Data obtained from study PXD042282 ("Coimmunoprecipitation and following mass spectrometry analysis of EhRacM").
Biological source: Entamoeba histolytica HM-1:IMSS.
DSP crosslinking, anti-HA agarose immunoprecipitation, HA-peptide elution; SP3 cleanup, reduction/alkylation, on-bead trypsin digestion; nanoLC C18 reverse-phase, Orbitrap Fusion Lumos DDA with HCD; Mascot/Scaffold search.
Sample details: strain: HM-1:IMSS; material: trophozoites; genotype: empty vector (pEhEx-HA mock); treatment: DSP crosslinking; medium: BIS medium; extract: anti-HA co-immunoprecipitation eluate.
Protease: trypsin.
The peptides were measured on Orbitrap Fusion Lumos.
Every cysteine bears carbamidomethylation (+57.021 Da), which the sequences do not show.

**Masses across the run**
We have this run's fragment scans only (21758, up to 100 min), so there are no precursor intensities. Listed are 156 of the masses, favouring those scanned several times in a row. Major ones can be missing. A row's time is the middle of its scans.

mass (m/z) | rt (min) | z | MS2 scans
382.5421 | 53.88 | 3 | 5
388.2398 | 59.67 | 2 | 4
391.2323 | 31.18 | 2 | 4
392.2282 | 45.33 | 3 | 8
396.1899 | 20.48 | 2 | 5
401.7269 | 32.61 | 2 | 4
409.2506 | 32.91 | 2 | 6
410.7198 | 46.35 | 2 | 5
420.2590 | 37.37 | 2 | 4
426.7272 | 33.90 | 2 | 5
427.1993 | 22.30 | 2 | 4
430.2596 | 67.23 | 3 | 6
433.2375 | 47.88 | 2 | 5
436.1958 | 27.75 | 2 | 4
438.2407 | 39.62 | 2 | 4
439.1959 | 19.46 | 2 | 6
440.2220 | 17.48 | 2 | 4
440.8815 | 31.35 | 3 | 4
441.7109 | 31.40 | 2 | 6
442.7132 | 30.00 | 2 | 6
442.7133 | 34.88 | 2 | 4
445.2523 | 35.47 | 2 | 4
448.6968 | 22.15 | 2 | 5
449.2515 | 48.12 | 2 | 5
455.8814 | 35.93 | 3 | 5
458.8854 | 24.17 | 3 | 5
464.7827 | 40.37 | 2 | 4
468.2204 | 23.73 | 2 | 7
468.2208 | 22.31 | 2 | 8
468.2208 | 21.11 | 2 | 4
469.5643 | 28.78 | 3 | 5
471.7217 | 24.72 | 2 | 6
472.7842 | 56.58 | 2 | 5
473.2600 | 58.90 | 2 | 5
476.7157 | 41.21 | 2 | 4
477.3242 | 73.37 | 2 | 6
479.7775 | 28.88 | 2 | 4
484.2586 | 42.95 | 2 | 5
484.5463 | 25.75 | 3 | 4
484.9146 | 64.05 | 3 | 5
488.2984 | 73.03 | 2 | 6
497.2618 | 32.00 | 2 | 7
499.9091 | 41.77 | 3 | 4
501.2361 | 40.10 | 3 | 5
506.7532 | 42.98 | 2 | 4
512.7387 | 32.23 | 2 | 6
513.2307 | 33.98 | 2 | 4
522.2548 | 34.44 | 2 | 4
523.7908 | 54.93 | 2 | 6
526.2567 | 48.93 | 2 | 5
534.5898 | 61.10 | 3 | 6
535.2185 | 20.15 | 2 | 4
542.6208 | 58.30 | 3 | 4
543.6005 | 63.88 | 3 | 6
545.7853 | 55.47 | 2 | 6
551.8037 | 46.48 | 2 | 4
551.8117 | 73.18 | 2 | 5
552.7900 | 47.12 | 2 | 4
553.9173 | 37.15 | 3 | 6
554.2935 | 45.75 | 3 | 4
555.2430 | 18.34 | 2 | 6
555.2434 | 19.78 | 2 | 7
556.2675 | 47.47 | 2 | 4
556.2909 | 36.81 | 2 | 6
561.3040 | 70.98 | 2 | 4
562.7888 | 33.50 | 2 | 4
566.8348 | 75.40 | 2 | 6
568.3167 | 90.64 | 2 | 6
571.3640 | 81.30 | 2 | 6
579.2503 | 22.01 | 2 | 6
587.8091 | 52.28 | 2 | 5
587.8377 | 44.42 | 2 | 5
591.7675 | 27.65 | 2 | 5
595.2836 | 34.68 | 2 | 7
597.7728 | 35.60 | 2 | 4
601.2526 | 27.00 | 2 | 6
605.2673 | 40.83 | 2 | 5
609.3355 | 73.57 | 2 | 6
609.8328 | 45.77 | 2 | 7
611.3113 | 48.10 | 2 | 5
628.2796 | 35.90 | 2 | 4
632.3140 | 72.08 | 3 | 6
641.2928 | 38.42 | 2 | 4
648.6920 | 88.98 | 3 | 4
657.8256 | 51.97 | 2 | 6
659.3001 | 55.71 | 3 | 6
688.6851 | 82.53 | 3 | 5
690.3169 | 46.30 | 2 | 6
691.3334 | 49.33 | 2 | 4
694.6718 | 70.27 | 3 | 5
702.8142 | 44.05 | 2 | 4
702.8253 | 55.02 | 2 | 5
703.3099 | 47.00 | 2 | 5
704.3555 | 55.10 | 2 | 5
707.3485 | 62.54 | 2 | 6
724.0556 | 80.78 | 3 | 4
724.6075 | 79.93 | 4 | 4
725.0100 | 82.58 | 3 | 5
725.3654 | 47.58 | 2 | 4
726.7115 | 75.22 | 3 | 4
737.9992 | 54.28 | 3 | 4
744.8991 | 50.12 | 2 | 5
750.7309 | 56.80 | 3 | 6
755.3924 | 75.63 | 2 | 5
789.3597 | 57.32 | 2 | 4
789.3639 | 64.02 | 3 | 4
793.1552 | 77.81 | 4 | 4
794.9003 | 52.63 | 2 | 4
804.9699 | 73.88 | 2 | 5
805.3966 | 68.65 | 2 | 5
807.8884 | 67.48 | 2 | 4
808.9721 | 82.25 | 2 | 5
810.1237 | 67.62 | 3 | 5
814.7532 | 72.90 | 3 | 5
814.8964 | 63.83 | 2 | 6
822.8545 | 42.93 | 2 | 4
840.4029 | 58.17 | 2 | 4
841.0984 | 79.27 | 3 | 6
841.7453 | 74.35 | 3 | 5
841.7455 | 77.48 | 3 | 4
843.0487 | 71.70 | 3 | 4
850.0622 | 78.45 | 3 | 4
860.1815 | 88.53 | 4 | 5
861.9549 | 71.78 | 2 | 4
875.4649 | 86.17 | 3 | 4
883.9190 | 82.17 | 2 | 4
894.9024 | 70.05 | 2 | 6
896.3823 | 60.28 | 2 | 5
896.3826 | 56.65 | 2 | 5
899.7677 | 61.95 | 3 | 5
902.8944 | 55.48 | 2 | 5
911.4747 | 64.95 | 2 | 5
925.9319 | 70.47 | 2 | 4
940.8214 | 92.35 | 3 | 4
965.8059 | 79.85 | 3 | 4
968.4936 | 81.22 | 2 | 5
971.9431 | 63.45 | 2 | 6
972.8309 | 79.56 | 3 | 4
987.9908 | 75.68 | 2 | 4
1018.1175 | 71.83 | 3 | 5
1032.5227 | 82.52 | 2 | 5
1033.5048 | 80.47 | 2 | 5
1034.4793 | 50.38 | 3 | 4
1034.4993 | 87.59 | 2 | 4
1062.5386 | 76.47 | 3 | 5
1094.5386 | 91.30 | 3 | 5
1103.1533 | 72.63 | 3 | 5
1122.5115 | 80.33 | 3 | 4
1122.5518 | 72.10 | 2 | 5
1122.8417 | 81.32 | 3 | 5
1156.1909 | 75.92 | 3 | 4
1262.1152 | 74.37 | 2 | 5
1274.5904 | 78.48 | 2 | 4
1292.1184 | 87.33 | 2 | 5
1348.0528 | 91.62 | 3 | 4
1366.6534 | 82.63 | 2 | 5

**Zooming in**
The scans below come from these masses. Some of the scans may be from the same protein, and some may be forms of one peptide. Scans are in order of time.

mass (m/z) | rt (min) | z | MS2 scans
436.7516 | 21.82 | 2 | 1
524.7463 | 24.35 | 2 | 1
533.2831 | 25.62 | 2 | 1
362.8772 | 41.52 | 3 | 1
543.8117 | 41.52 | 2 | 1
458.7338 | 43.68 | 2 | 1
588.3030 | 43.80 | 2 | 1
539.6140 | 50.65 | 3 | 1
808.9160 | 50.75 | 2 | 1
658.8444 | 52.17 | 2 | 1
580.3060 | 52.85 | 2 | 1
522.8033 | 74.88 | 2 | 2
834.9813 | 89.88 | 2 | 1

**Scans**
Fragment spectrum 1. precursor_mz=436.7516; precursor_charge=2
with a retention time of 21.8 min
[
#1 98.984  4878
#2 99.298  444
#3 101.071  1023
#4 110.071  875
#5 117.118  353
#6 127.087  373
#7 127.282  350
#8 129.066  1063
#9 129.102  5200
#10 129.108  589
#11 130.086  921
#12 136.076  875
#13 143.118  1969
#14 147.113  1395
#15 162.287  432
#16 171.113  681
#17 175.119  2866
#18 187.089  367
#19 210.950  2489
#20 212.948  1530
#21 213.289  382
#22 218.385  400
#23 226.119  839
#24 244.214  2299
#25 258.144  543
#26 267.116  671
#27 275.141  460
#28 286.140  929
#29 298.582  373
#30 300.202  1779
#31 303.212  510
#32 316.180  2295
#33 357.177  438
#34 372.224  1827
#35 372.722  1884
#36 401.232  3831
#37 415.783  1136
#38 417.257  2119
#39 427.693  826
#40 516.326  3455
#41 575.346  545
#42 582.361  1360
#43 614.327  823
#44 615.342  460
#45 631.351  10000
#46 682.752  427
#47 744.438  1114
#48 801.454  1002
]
Proposed peptide: AGIDVNKR, firm, 99%
Protein: Small ribosomal subunit protein uS13 (RPS18, P48151)
Assignments: a2 (101.071); b2 (129.066); internal GI-CO (143.118); internal GI (171.113); y1 (175.119); internal GID (286.140); y2 (303.212); y5 2+ (316.180); b4 (357.177); y6 2+ (372.722); y7 2+ (401.232); y3 (417.257); y4 (516.326); y5-NH3 (614.327); y5 (631.351); y6 (744.438); y7 (801.454)

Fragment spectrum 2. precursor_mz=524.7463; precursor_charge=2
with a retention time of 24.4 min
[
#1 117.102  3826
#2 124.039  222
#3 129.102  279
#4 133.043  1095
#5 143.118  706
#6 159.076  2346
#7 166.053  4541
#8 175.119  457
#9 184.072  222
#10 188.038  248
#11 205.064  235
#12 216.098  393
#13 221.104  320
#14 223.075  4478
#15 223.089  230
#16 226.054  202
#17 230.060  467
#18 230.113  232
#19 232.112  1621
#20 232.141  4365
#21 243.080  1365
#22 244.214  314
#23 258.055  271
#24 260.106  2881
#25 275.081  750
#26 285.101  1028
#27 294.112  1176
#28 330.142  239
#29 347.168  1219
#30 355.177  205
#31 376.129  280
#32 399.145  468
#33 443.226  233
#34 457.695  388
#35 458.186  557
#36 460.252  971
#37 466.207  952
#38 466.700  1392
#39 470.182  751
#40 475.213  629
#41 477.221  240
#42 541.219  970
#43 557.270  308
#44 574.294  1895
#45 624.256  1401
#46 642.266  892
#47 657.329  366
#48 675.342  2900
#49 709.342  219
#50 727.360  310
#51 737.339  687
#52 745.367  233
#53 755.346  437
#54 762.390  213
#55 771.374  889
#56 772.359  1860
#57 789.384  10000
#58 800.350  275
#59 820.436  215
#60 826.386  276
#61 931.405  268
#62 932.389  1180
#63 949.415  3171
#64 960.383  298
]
Proposed peptide: VCNTNLDGR, firm, 99%
Protein: Small ribosomal subunit protein uS13 (RPS18, P48151)
Assignments: Imm-C(cam) (133.043); y1 (175.119); internal NT (216.098); a2 (232.112); y2 (232.141); b2 (260.106); internal CN (275.081); y3-NH3 (330.142); y3 (347.168); internal CNT (376.129); y4-NH3 (443.226); y4 (460.252); y8-H2O 2+ (466.207); y8-NH3 2+ (466.700); y8 2+ (475.213); y5-NH3 (557.270); y5 (574.294); y6-H2O (657.329); y6 (675.342); y7-H2O (771.374); y7-NH3 (772.359); y7 (789.384); y8-H2O (931.405); y8-NH3 (932.389); y8 (949.415)

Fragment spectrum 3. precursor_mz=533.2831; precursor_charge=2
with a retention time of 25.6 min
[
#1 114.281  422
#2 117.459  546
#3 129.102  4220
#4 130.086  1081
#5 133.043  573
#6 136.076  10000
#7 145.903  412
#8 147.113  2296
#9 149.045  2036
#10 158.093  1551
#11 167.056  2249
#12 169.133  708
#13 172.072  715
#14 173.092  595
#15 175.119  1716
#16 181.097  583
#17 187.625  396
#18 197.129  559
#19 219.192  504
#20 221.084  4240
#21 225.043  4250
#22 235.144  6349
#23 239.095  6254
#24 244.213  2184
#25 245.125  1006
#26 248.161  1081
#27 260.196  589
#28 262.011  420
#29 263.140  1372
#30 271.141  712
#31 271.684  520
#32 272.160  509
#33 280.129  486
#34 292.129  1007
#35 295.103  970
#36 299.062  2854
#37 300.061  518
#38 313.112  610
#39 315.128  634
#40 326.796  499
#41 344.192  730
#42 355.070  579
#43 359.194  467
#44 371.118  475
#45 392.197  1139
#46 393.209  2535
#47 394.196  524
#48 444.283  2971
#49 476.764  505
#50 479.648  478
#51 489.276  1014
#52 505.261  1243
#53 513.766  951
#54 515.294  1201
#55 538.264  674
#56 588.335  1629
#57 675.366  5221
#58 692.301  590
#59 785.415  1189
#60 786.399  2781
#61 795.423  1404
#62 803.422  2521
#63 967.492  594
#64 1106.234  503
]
Proposed peptide: VYQSGSPVTK, firm, 99%
Protein: Uncharacterized protein (EHI_054170, C4M6U2)
Assignments: y1-H2O (129.102); y1-NH3 (130.086); Imm-Y (136.076); y1 (147.113); internal PV-CO (169.133); internal PV (197.129); a2 (235.144); b2-H2O (245.125); y2 (248.161); b2 (263.140); internal YQ (292.129); y8-H2O 2+ (393.209); y4 (444.283); y6 (588.335); y7 (675.366); y8-H2O (785.415); y8-NH3 (786.399); y8 (803.422)

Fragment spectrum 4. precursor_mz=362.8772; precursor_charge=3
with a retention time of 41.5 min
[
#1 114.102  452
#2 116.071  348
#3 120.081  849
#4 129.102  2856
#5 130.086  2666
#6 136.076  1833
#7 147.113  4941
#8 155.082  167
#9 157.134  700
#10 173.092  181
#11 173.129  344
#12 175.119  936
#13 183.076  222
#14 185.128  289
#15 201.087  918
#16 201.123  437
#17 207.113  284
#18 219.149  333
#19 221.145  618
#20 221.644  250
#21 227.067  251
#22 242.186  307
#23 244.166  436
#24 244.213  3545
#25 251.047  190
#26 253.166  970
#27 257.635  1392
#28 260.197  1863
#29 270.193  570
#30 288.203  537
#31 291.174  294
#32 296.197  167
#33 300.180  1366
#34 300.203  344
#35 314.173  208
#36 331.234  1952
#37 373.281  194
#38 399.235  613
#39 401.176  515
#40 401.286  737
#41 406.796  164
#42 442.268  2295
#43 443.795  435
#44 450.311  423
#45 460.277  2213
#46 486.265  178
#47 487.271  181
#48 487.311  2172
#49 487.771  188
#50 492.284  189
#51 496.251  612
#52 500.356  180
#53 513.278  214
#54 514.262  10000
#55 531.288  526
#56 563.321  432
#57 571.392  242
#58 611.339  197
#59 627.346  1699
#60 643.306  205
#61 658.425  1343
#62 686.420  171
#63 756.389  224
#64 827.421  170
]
Proposed peptide: LREDIEALK, firm, 99%
Protein: Small ribosomal subunit protein uS13 (RPS18, P48151)
Assignments: y1-H2O (129.102); y1-NH3 (130.086); y1 (147.113); internal AL-CO (157.134); internal EA-CO (173.092); internal EA-H2O (183.076); internal AL (185.128); internal EA (201.087); y2-H2O (242.186); b2-NH3 (253.166); b4 2+ (257.635); y2 (260.197); b2 (270.193); b5 2+ (314.173); y3 (331.234); b3 (399.235); internal RED (401.176); y4-H2O (442.268); y4 (460.277); a4 (486.265); y8 2+ (487.271); y8 2+ iso1 (487.771); b4-H2O (496.251); b4 (514.262); b5 (627.346); b6 (756.389); b7 (827.421)

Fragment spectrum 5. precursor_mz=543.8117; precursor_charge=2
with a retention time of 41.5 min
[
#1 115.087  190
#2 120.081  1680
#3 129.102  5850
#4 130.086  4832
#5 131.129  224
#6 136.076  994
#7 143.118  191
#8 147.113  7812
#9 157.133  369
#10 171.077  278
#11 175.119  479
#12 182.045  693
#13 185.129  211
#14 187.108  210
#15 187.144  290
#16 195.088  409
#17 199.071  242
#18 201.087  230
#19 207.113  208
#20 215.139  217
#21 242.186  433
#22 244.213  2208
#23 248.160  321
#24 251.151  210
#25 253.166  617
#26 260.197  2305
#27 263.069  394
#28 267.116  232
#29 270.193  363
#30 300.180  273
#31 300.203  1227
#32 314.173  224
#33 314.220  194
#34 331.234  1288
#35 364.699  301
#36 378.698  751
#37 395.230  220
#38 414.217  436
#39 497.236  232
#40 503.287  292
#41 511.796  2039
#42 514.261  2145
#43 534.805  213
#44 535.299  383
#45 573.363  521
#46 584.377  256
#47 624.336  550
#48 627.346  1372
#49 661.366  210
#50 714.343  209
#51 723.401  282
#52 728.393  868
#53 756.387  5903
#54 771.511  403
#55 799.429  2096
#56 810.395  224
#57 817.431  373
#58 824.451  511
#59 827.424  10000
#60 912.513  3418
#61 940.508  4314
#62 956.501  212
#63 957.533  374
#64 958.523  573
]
Same neutral mass as scan 4, at another charge and at about the same time. Shared peaks include that scan's b4, b5, b5 2+, b6, b7, y1, y2 and y3.
Proposed peptide: LREDIEALK, firm, 99%
Protein: Small ribosomal subunit protein uS13 (RPS18, P48151)
Assignments: y1-H2O (129.102); y1-NH3 (130.086); y1 (147.113); internal AL-CO (157.133); internal AL (185.129); internal EA (201.087); y2-H2O (242.186); b2-NH3 (253.166); y2 (260.197); b2 (270.193); b5 2+ (314.173); y3 (331.234); b6 2+ (378.698); b7 2+ (414.217); b4-NH3 (497.236); b4 (514.261); p-H2O 2+ (534.805); p-NH3 2+ (535.299); y5 (573.363); b5 (627.346); a6 (728.393); b6 (756.387); a7 (799.429); b7-NH3 (810.395); y7 (817.431); b7 (827.424); a8 (912.513); b8 (940.508); y8-NH3 (956.501)

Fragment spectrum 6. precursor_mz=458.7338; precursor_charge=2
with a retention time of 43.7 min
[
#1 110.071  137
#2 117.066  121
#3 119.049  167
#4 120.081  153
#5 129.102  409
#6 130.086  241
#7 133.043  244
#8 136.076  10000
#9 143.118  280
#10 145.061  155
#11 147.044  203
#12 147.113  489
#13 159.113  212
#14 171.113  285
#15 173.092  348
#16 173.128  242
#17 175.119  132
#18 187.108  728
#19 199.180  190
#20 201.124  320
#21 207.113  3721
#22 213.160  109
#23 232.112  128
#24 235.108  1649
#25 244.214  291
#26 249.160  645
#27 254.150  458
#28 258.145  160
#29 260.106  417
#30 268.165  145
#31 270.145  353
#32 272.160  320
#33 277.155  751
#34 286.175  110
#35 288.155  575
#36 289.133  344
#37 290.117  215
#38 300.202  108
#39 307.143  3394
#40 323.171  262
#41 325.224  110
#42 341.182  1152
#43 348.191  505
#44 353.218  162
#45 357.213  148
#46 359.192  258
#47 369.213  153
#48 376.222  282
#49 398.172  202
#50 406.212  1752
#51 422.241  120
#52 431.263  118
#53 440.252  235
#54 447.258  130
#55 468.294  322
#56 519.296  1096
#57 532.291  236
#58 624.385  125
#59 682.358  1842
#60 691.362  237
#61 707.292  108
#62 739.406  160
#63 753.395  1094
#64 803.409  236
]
Proposed peptide: YAYLVCK, firm, 99%
Protein: Small ribosomal subunit protein uS13 (RPS18, P48151)
Assignments: y1-H2O (129.102); y1-NH3 (130.086); Imm-C(cam) (133.043); Imm-Y (136.076); y1 (147.113); a2 (207.113); internal LV (213.160); internal VC-CO (232.112); b2 (235.108); internal YL-CO (249.160); internal VC (260.106); internal YL (277.155); y2-H2O (289.133); y2-NH3 (290.117); y2 (307.143); internal AYL (348.191); internal YLV (376.222); b3 (398.172); y3 (406.212); internal AYLV (447.258); y4 (519.296); y5 (682.358); y6 (753.395)

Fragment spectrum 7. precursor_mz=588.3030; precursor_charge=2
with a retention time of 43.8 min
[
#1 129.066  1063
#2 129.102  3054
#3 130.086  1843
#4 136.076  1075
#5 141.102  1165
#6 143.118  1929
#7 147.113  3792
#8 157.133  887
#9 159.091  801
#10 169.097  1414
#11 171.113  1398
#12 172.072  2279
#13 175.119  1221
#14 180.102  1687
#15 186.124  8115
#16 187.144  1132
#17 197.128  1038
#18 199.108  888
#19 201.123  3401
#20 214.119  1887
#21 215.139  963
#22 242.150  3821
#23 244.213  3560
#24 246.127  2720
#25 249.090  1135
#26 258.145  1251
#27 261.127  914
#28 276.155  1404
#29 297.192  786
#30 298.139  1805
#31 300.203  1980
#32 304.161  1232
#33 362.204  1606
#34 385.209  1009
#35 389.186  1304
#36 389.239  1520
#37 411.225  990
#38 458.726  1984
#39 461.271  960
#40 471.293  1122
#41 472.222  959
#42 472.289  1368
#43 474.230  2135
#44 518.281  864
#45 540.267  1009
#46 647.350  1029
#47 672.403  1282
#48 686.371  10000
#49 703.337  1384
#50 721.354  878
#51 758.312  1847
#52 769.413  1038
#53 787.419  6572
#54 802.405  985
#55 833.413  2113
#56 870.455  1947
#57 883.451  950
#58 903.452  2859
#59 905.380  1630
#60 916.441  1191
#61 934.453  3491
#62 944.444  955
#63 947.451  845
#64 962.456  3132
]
Proposed peptide: AGLM[+15.9949]TPAEIEK, firm, 99%
Protein: Small ribosomal subunit protein uS13 (RPS18, P48151)
Assignments: b2 (129.066); y1-H2O (129.102); y1-NH3 (130.086); y1 (147.113); b3 (242.150); y2-H2O (258.145); y2 (276.155); internal PAE (298.139); y7-H2O 2+ (385.209); b4 (389.186); y3 (389.239); internal PAEI (411.225); y8-H2O 2+ (458.726); b5-H2O (472.222); y4 (518.281); internal PAEIE (540.267); y6 (686.371); y7-H2O (769.413); y7 (787.419); y8-CH4SO (870.455); y8-H2O (916.441); y8 (934.453)
Likely interfering peptide: NVEGEWVNTK, 2+, precursor 588.29. Ions: b2 (214.119); y3 (362.204); y4 (461.271); y5 (647.350); y7 (833.413); y8 (962.456)

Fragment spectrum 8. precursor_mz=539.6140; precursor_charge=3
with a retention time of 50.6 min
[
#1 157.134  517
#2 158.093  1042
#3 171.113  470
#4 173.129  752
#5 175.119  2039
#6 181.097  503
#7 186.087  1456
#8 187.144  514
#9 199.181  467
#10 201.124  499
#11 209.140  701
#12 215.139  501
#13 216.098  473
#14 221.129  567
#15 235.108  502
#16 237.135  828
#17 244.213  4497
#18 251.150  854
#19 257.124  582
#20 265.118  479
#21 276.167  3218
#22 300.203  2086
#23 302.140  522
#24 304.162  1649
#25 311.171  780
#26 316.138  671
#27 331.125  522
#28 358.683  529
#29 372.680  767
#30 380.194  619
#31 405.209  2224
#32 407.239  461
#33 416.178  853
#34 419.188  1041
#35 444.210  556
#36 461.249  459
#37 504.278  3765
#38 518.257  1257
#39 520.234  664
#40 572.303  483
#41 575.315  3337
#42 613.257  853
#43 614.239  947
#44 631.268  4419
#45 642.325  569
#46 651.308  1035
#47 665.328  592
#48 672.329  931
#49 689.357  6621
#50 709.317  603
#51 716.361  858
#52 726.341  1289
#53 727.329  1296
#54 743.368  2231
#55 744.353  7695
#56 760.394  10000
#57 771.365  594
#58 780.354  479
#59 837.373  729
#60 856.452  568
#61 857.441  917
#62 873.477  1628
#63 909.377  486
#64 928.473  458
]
Proposed peptide: DGKDSQLIANAVETR, firm, 99%
Protein: Small ribosomal subunit protein uS13 (RPS18, P48151)
Assignments: y1-NH3 (158.093); internal AV (171.113); y1 (175.119); internal AN (186.087); internal SQ (216.098); internal ANA (257.124); y2 (276.167); b6 2+ (316.138); internal DSQ (331.125); b7 2+ (372.680); y3 (405.209); b4 (416.178); internal DSQL (444.210); y4 (504.278); y5 (575.315); b6-H2O (613.257); b6-NH3 (614.239); b6 (631.268); y6-NH3 (672.329); y6 (689.357); a7 (716.361); b7-H2O (726.341); b7-NH3 (727.329); y7-NH3 (743.368); b7 (744.353); y7 (760.394); y8-NH3 (856.452); b8 (857.441); y8 (873.477); b9 (928.473)

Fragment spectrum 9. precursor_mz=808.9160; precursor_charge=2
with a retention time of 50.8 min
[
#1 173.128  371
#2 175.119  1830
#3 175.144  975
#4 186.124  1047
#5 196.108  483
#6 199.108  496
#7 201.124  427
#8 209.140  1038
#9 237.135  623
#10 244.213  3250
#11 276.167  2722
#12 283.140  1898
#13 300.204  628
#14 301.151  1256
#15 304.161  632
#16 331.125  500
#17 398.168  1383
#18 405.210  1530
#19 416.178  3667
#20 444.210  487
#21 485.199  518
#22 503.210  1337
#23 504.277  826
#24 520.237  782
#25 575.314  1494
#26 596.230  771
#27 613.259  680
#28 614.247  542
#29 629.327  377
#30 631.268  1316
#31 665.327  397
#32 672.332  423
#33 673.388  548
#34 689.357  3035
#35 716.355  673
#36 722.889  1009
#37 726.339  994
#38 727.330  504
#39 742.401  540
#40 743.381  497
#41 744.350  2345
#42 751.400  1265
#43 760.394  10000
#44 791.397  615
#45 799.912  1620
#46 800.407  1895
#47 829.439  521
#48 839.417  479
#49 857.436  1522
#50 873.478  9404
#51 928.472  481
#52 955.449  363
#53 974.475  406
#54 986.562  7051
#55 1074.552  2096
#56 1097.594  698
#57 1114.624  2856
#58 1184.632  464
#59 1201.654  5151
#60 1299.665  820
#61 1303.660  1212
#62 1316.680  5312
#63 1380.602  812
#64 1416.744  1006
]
Same neutral mass as scan 8, at another charge and at about the same time. Shared peaks include scan 8's y1, y2, y3, y4, y5, y6, y7 and y8.
Proposed peptide: DGKDSQLIANAVETR, firm, 99%
Protein: Small ribosomal subunit protein uS13 (RPS18, P48151)
Assignments: y1 (175.119); internal GK (186.124); y2 (276.167); b3-H2O (283.140); b3 (301.151); internal DSQ (331.125); b4-H2O (398.168); y3 (405.210); b4 (416.178); internal DSQL (444.210); b5-H2O (485.199); b5 (503.210); y4 (504.277); y5 (575.314); b6-H2O (613.259); b6-NH3 (614.247); b6 (631.268); y6-NH3 (672.332); y6 (689.357); a7 (716.355); y13 2+ (722.889); b7-H2O (726.339); b7-NH3 (727.330); y14-H2O 2+ (742.401); b7 (744.350); y14 2+ (751.400); y7 (760.394); p-H2O 2+ (799.912); p-NH3 2+ (800.407); a8 (829.439); b8-H2O (839.417); b8 (857.436); y8 (873.478); b9 (928.472); y9 (986.562); y10-NH3 (1097.594); y10 (1114.624); y11-NH3 (1184.632); y11 (1201.654); y12-NH3 (1299.665); y12 (1316.680)

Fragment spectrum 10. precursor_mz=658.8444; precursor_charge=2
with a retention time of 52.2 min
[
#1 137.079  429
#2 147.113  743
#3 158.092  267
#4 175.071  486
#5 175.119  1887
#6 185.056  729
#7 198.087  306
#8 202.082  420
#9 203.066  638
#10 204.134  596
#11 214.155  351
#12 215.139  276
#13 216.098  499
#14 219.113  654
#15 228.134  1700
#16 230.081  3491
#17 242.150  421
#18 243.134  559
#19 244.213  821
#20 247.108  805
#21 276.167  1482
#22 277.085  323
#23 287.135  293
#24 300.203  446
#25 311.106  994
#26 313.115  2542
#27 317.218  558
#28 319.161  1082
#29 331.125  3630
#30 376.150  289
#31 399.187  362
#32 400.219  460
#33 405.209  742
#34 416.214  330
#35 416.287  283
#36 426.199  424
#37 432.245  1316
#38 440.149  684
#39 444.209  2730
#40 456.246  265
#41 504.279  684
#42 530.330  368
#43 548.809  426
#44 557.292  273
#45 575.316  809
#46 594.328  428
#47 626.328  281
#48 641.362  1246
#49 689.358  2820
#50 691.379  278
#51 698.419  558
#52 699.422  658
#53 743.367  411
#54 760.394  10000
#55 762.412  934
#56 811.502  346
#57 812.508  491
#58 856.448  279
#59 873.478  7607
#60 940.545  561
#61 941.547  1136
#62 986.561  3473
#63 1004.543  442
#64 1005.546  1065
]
Relative to scan 9, this peptide measures about 300.14 Da lighter. Recurring here: that scan's y2, y3, y4, y5, y6, y7, y8 and y9. Moved by the same mass: that scan's b5 to 203.066 (b2 here), b6 to 331.125 (b3 here), b7 to 444.209 (b4 here), b8 to 557.292 (b5 here).
Proposed peptide: DSQLIANAVETR, firm, 99%
Protein: Small ribosomal subunit protein uS13 (RPS18, P48151)
Assignments: y1-NH3 (158.092); a2 (175.071); y1 (175.119); b2-H2O (185.056); internal SQ-H2O (198.087); b2 (203.066); internal QL-CO (214.155); internal SQ (216.098); internal QL (242.150); y2 (276.167); b3-H2O (313.115); b3 (331.125); y3 (405.209); a4 (416.214); b4-H2O (426.199); b4 (444.209); y4 (504.279); y10-H2O 2+ (548.809); b5 (557.292); y5 (575.316); y6 (689.358); y7-NH3 (743.367); y7 (760.394); y8-NH3 (856.448); y8 (873.478); y9 (986.561)
Likely interfering peptide: YM[+15.9949]ELAQM[+15.9949]VGLK, 2+, precursor 657.83. Ions: y1 (147.113); b2 (311.106); y3 (317.218); y4 (416.287); b3 (440.149); y6 (691.379); y7 (762.412); y9 (1004.543)

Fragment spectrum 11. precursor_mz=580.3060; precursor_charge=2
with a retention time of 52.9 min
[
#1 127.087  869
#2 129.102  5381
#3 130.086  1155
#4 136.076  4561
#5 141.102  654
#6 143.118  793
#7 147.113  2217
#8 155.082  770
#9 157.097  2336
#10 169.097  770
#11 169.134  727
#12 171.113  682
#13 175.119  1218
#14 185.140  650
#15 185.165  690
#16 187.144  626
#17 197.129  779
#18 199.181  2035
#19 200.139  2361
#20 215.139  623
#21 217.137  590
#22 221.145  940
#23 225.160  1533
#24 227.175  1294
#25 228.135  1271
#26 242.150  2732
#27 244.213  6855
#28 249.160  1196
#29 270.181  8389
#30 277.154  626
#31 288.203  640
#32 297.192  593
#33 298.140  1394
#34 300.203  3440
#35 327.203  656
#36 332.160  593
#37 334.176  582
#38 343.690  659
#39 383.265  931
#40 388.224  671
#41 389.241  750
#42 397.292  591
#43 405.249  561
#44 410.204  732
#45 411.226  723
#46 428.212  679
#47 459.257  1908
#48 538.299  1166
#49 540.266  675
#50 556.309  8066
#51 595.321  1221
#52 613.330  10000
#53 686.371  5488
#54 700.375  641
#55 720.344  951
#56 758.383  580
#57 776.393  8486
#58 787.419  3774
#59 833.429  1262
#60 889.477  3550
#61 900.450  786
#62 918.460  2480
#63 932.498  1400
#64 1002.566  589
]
Relative to scan 7, the neutral mass is about 15.99 Da lighter. Shared peaks include that scan's b3, y1, y3, y6 and y7. Shifted by that mass: scan 7's y8 to 918.460.
Proposed peptide: AGLMTPAEIEK, firm, 99%
Protein: Small ribosomal subunit protein uS13 (RPS18, P48151)
Assignments: y1-H2O (129.102); y1-NH3 (130.086); y1 (147.113); b3 (242.150); y6 2+ (343.690); y3 (389.241); y6 (686.371); y7 (787.419); y8-H2O (900.450); y8 (918.460)

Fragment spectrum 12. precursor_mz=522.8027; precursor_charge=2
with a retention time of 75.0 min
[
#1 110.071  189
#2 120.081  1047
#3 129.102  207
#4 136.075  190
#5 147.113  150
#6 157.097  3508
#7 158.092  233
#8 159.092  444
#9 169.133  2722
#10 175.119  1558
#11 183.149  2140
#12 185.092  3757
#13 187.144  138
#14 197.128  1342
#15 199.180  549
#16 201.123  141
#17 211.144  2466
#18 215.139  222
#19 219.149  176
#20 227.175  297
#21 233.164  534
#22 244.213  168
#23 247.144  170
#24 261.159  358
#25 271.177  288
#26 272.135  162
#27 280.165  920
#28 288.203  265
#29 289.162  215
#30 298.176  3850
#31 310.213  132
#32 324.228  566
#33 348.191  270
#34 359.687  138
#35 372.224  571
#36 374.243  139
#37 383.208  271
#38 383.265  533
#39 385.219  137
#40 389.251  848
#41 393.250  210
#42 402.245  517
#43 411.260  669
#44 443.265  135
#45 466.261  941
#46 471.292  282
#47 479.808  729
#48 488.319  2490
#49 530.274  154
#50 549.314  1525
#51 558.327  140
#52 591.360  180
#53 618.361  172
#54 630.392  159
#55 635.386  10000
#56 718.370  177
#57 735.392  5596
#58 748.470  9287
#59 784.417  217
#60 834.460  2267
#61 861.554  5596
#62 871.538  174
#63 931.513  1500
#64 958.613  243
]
Proposed peptide: IPVWFLNR, firm, 99%
Protein: Small ribosomal subunit protein uS13 (RPS18, P48151)
Assignments: Imm-F (120.081); y1-NH3 (158.092); Imm-W (159.092); y1 (175.119); a2 (183.149); b2 (211.144); y2-NH3 (272.135); y2 (289.162); b3 (310.213); y5-NH3 2+ (359.687); internal PVW (383.208); y3-NH3 (385.219); y3 (402.245); y7 2+ (466.261); internal PVWF (530.274); y4 (549.314); y5-NH3 (718.370); y5 (735.392); y6 (834.460); y7 (931.513)
Likely interfering peptide: SPLLFVTLR, 2+, precursor 523.32. Ions: b2 (185.092); y2 (288.203); b3 (298.176); y3 (389.251); b4 (411.260); y4 (488.319); b5 (558.327); y5 (635.386); y6 (748.470); y7 (861.554); y8 (958.613)

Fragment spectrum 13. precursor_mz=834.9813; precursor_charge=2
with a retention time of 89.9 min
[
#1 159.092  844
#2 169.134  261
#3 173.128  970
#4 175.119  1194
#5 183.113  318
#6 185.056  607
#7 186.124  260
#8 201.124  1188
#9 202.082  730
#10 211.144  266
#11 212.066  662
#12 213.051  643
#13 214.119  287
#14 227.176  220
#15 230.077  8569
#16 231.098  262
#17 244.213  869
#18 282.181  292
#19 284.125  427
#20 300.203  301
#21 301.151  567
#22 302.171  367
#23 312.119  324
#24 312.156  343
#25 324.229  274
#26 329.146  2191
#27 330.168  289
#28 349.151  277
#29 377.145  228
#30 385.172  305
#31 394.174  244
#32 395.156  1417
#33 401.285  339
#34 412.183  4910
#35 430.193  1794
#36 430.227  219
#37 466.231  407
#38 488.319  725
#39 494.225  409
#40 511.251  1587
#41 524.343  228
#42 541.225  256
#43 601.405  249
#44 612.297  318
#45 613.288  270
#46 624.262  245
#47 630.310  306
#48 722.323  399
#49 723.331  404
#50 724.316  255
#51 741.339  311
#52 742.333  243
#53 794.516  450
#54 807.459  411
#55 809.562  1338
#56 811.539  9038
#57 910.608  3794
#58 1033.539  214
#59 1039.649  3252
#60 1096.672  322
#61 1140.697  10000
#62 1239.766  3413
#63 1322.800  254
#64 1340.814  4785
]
Proposed peptide: DNVTVTEVPLLSLLR, firm, 99%
Protein: Uncharacterized protein (EHI_054170, C4M6U2)
Assignments: internal VT-CO (173.128); y1 (175.119); internal VT-H2O (183.113); internal NV-CO (186.124); internal VT (201.124); a2 (202.082); internal PL (211.144); b2-H2O (212.066); b2-NH3 (213.051); internal NV (214.119); internal LL (227.176); b2 (230.077); internal TE (231.098); a3 (301.151); internal TVT (302.171); b3-NH3 (312.119); internal VTE-H2O (312.156); internal PLL (324.229); b3 (329.146); internal VTE (330.168); y3 (401.285); b4-H2O (412.183); b4 (430.193); y4 (488.319); b5-H2O (511.251); internal PLLSL (524.343); y5 (601.405); b6-H2O (612.297); b6-NH3 (613.288); b6 (630.310); b7-H2O (741.339); y7-NH3 (794.516); y7 (811.539); y8 (910.608); y9 (1039.649); y10 (1140.697); y11 (1239.766); y12-H2O (1322.800); y12 (1340.814)

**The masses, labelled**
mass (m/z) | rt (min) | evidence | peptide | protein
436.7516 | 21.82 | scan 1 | AGIDVNKR | RPS18
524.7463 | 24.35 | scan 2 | VCNTNLDGR | RPS18
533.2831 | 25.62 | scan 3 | VYQSGSPVTK | Uncharacterized protein (C4M6U2)
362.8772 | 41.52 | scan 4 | LREDIEALK | RPS18
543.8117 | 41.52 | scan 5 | LREDIEALK | RPS18
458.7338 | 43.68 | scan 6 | YAYLVCK | RPS18
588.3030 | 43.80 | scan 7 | AGLM[+15.9949]TPAEIEK | RPS18
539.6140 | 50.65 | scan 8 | DGKDSQLIANAVETR | RPS18
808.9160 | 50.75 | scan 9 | DGKDSQLIANAVETR | RPS18
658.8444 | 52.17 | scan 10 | DSQLIANAVETR | RPS18
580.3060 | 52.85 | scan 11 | AGLMTPAEIEK | RPS18
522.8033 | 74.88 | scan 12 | IPVWFLNR | RPS18
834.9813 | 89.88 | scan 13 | DNVTVTEVPLLSLLR | Uncharacterized protein (C4M6U2)

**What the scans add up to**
- Scans 1, 2, 4, 5, 6, 7, 8, 9, 10, 11 and 12: 8 peptides of Small ribosomal subunit protein uS13 (RPS18, P48151). These scans cover residues 16-24, 41-47, 49-67, 80-87 and 93-116 of its 155 residues.
- Scans 3 and 13: 2 peptides of Uncharacterized protein (EHI_054170, C4M6U2). These scans cover residues 89-98 and 401-415 of its 555 residues.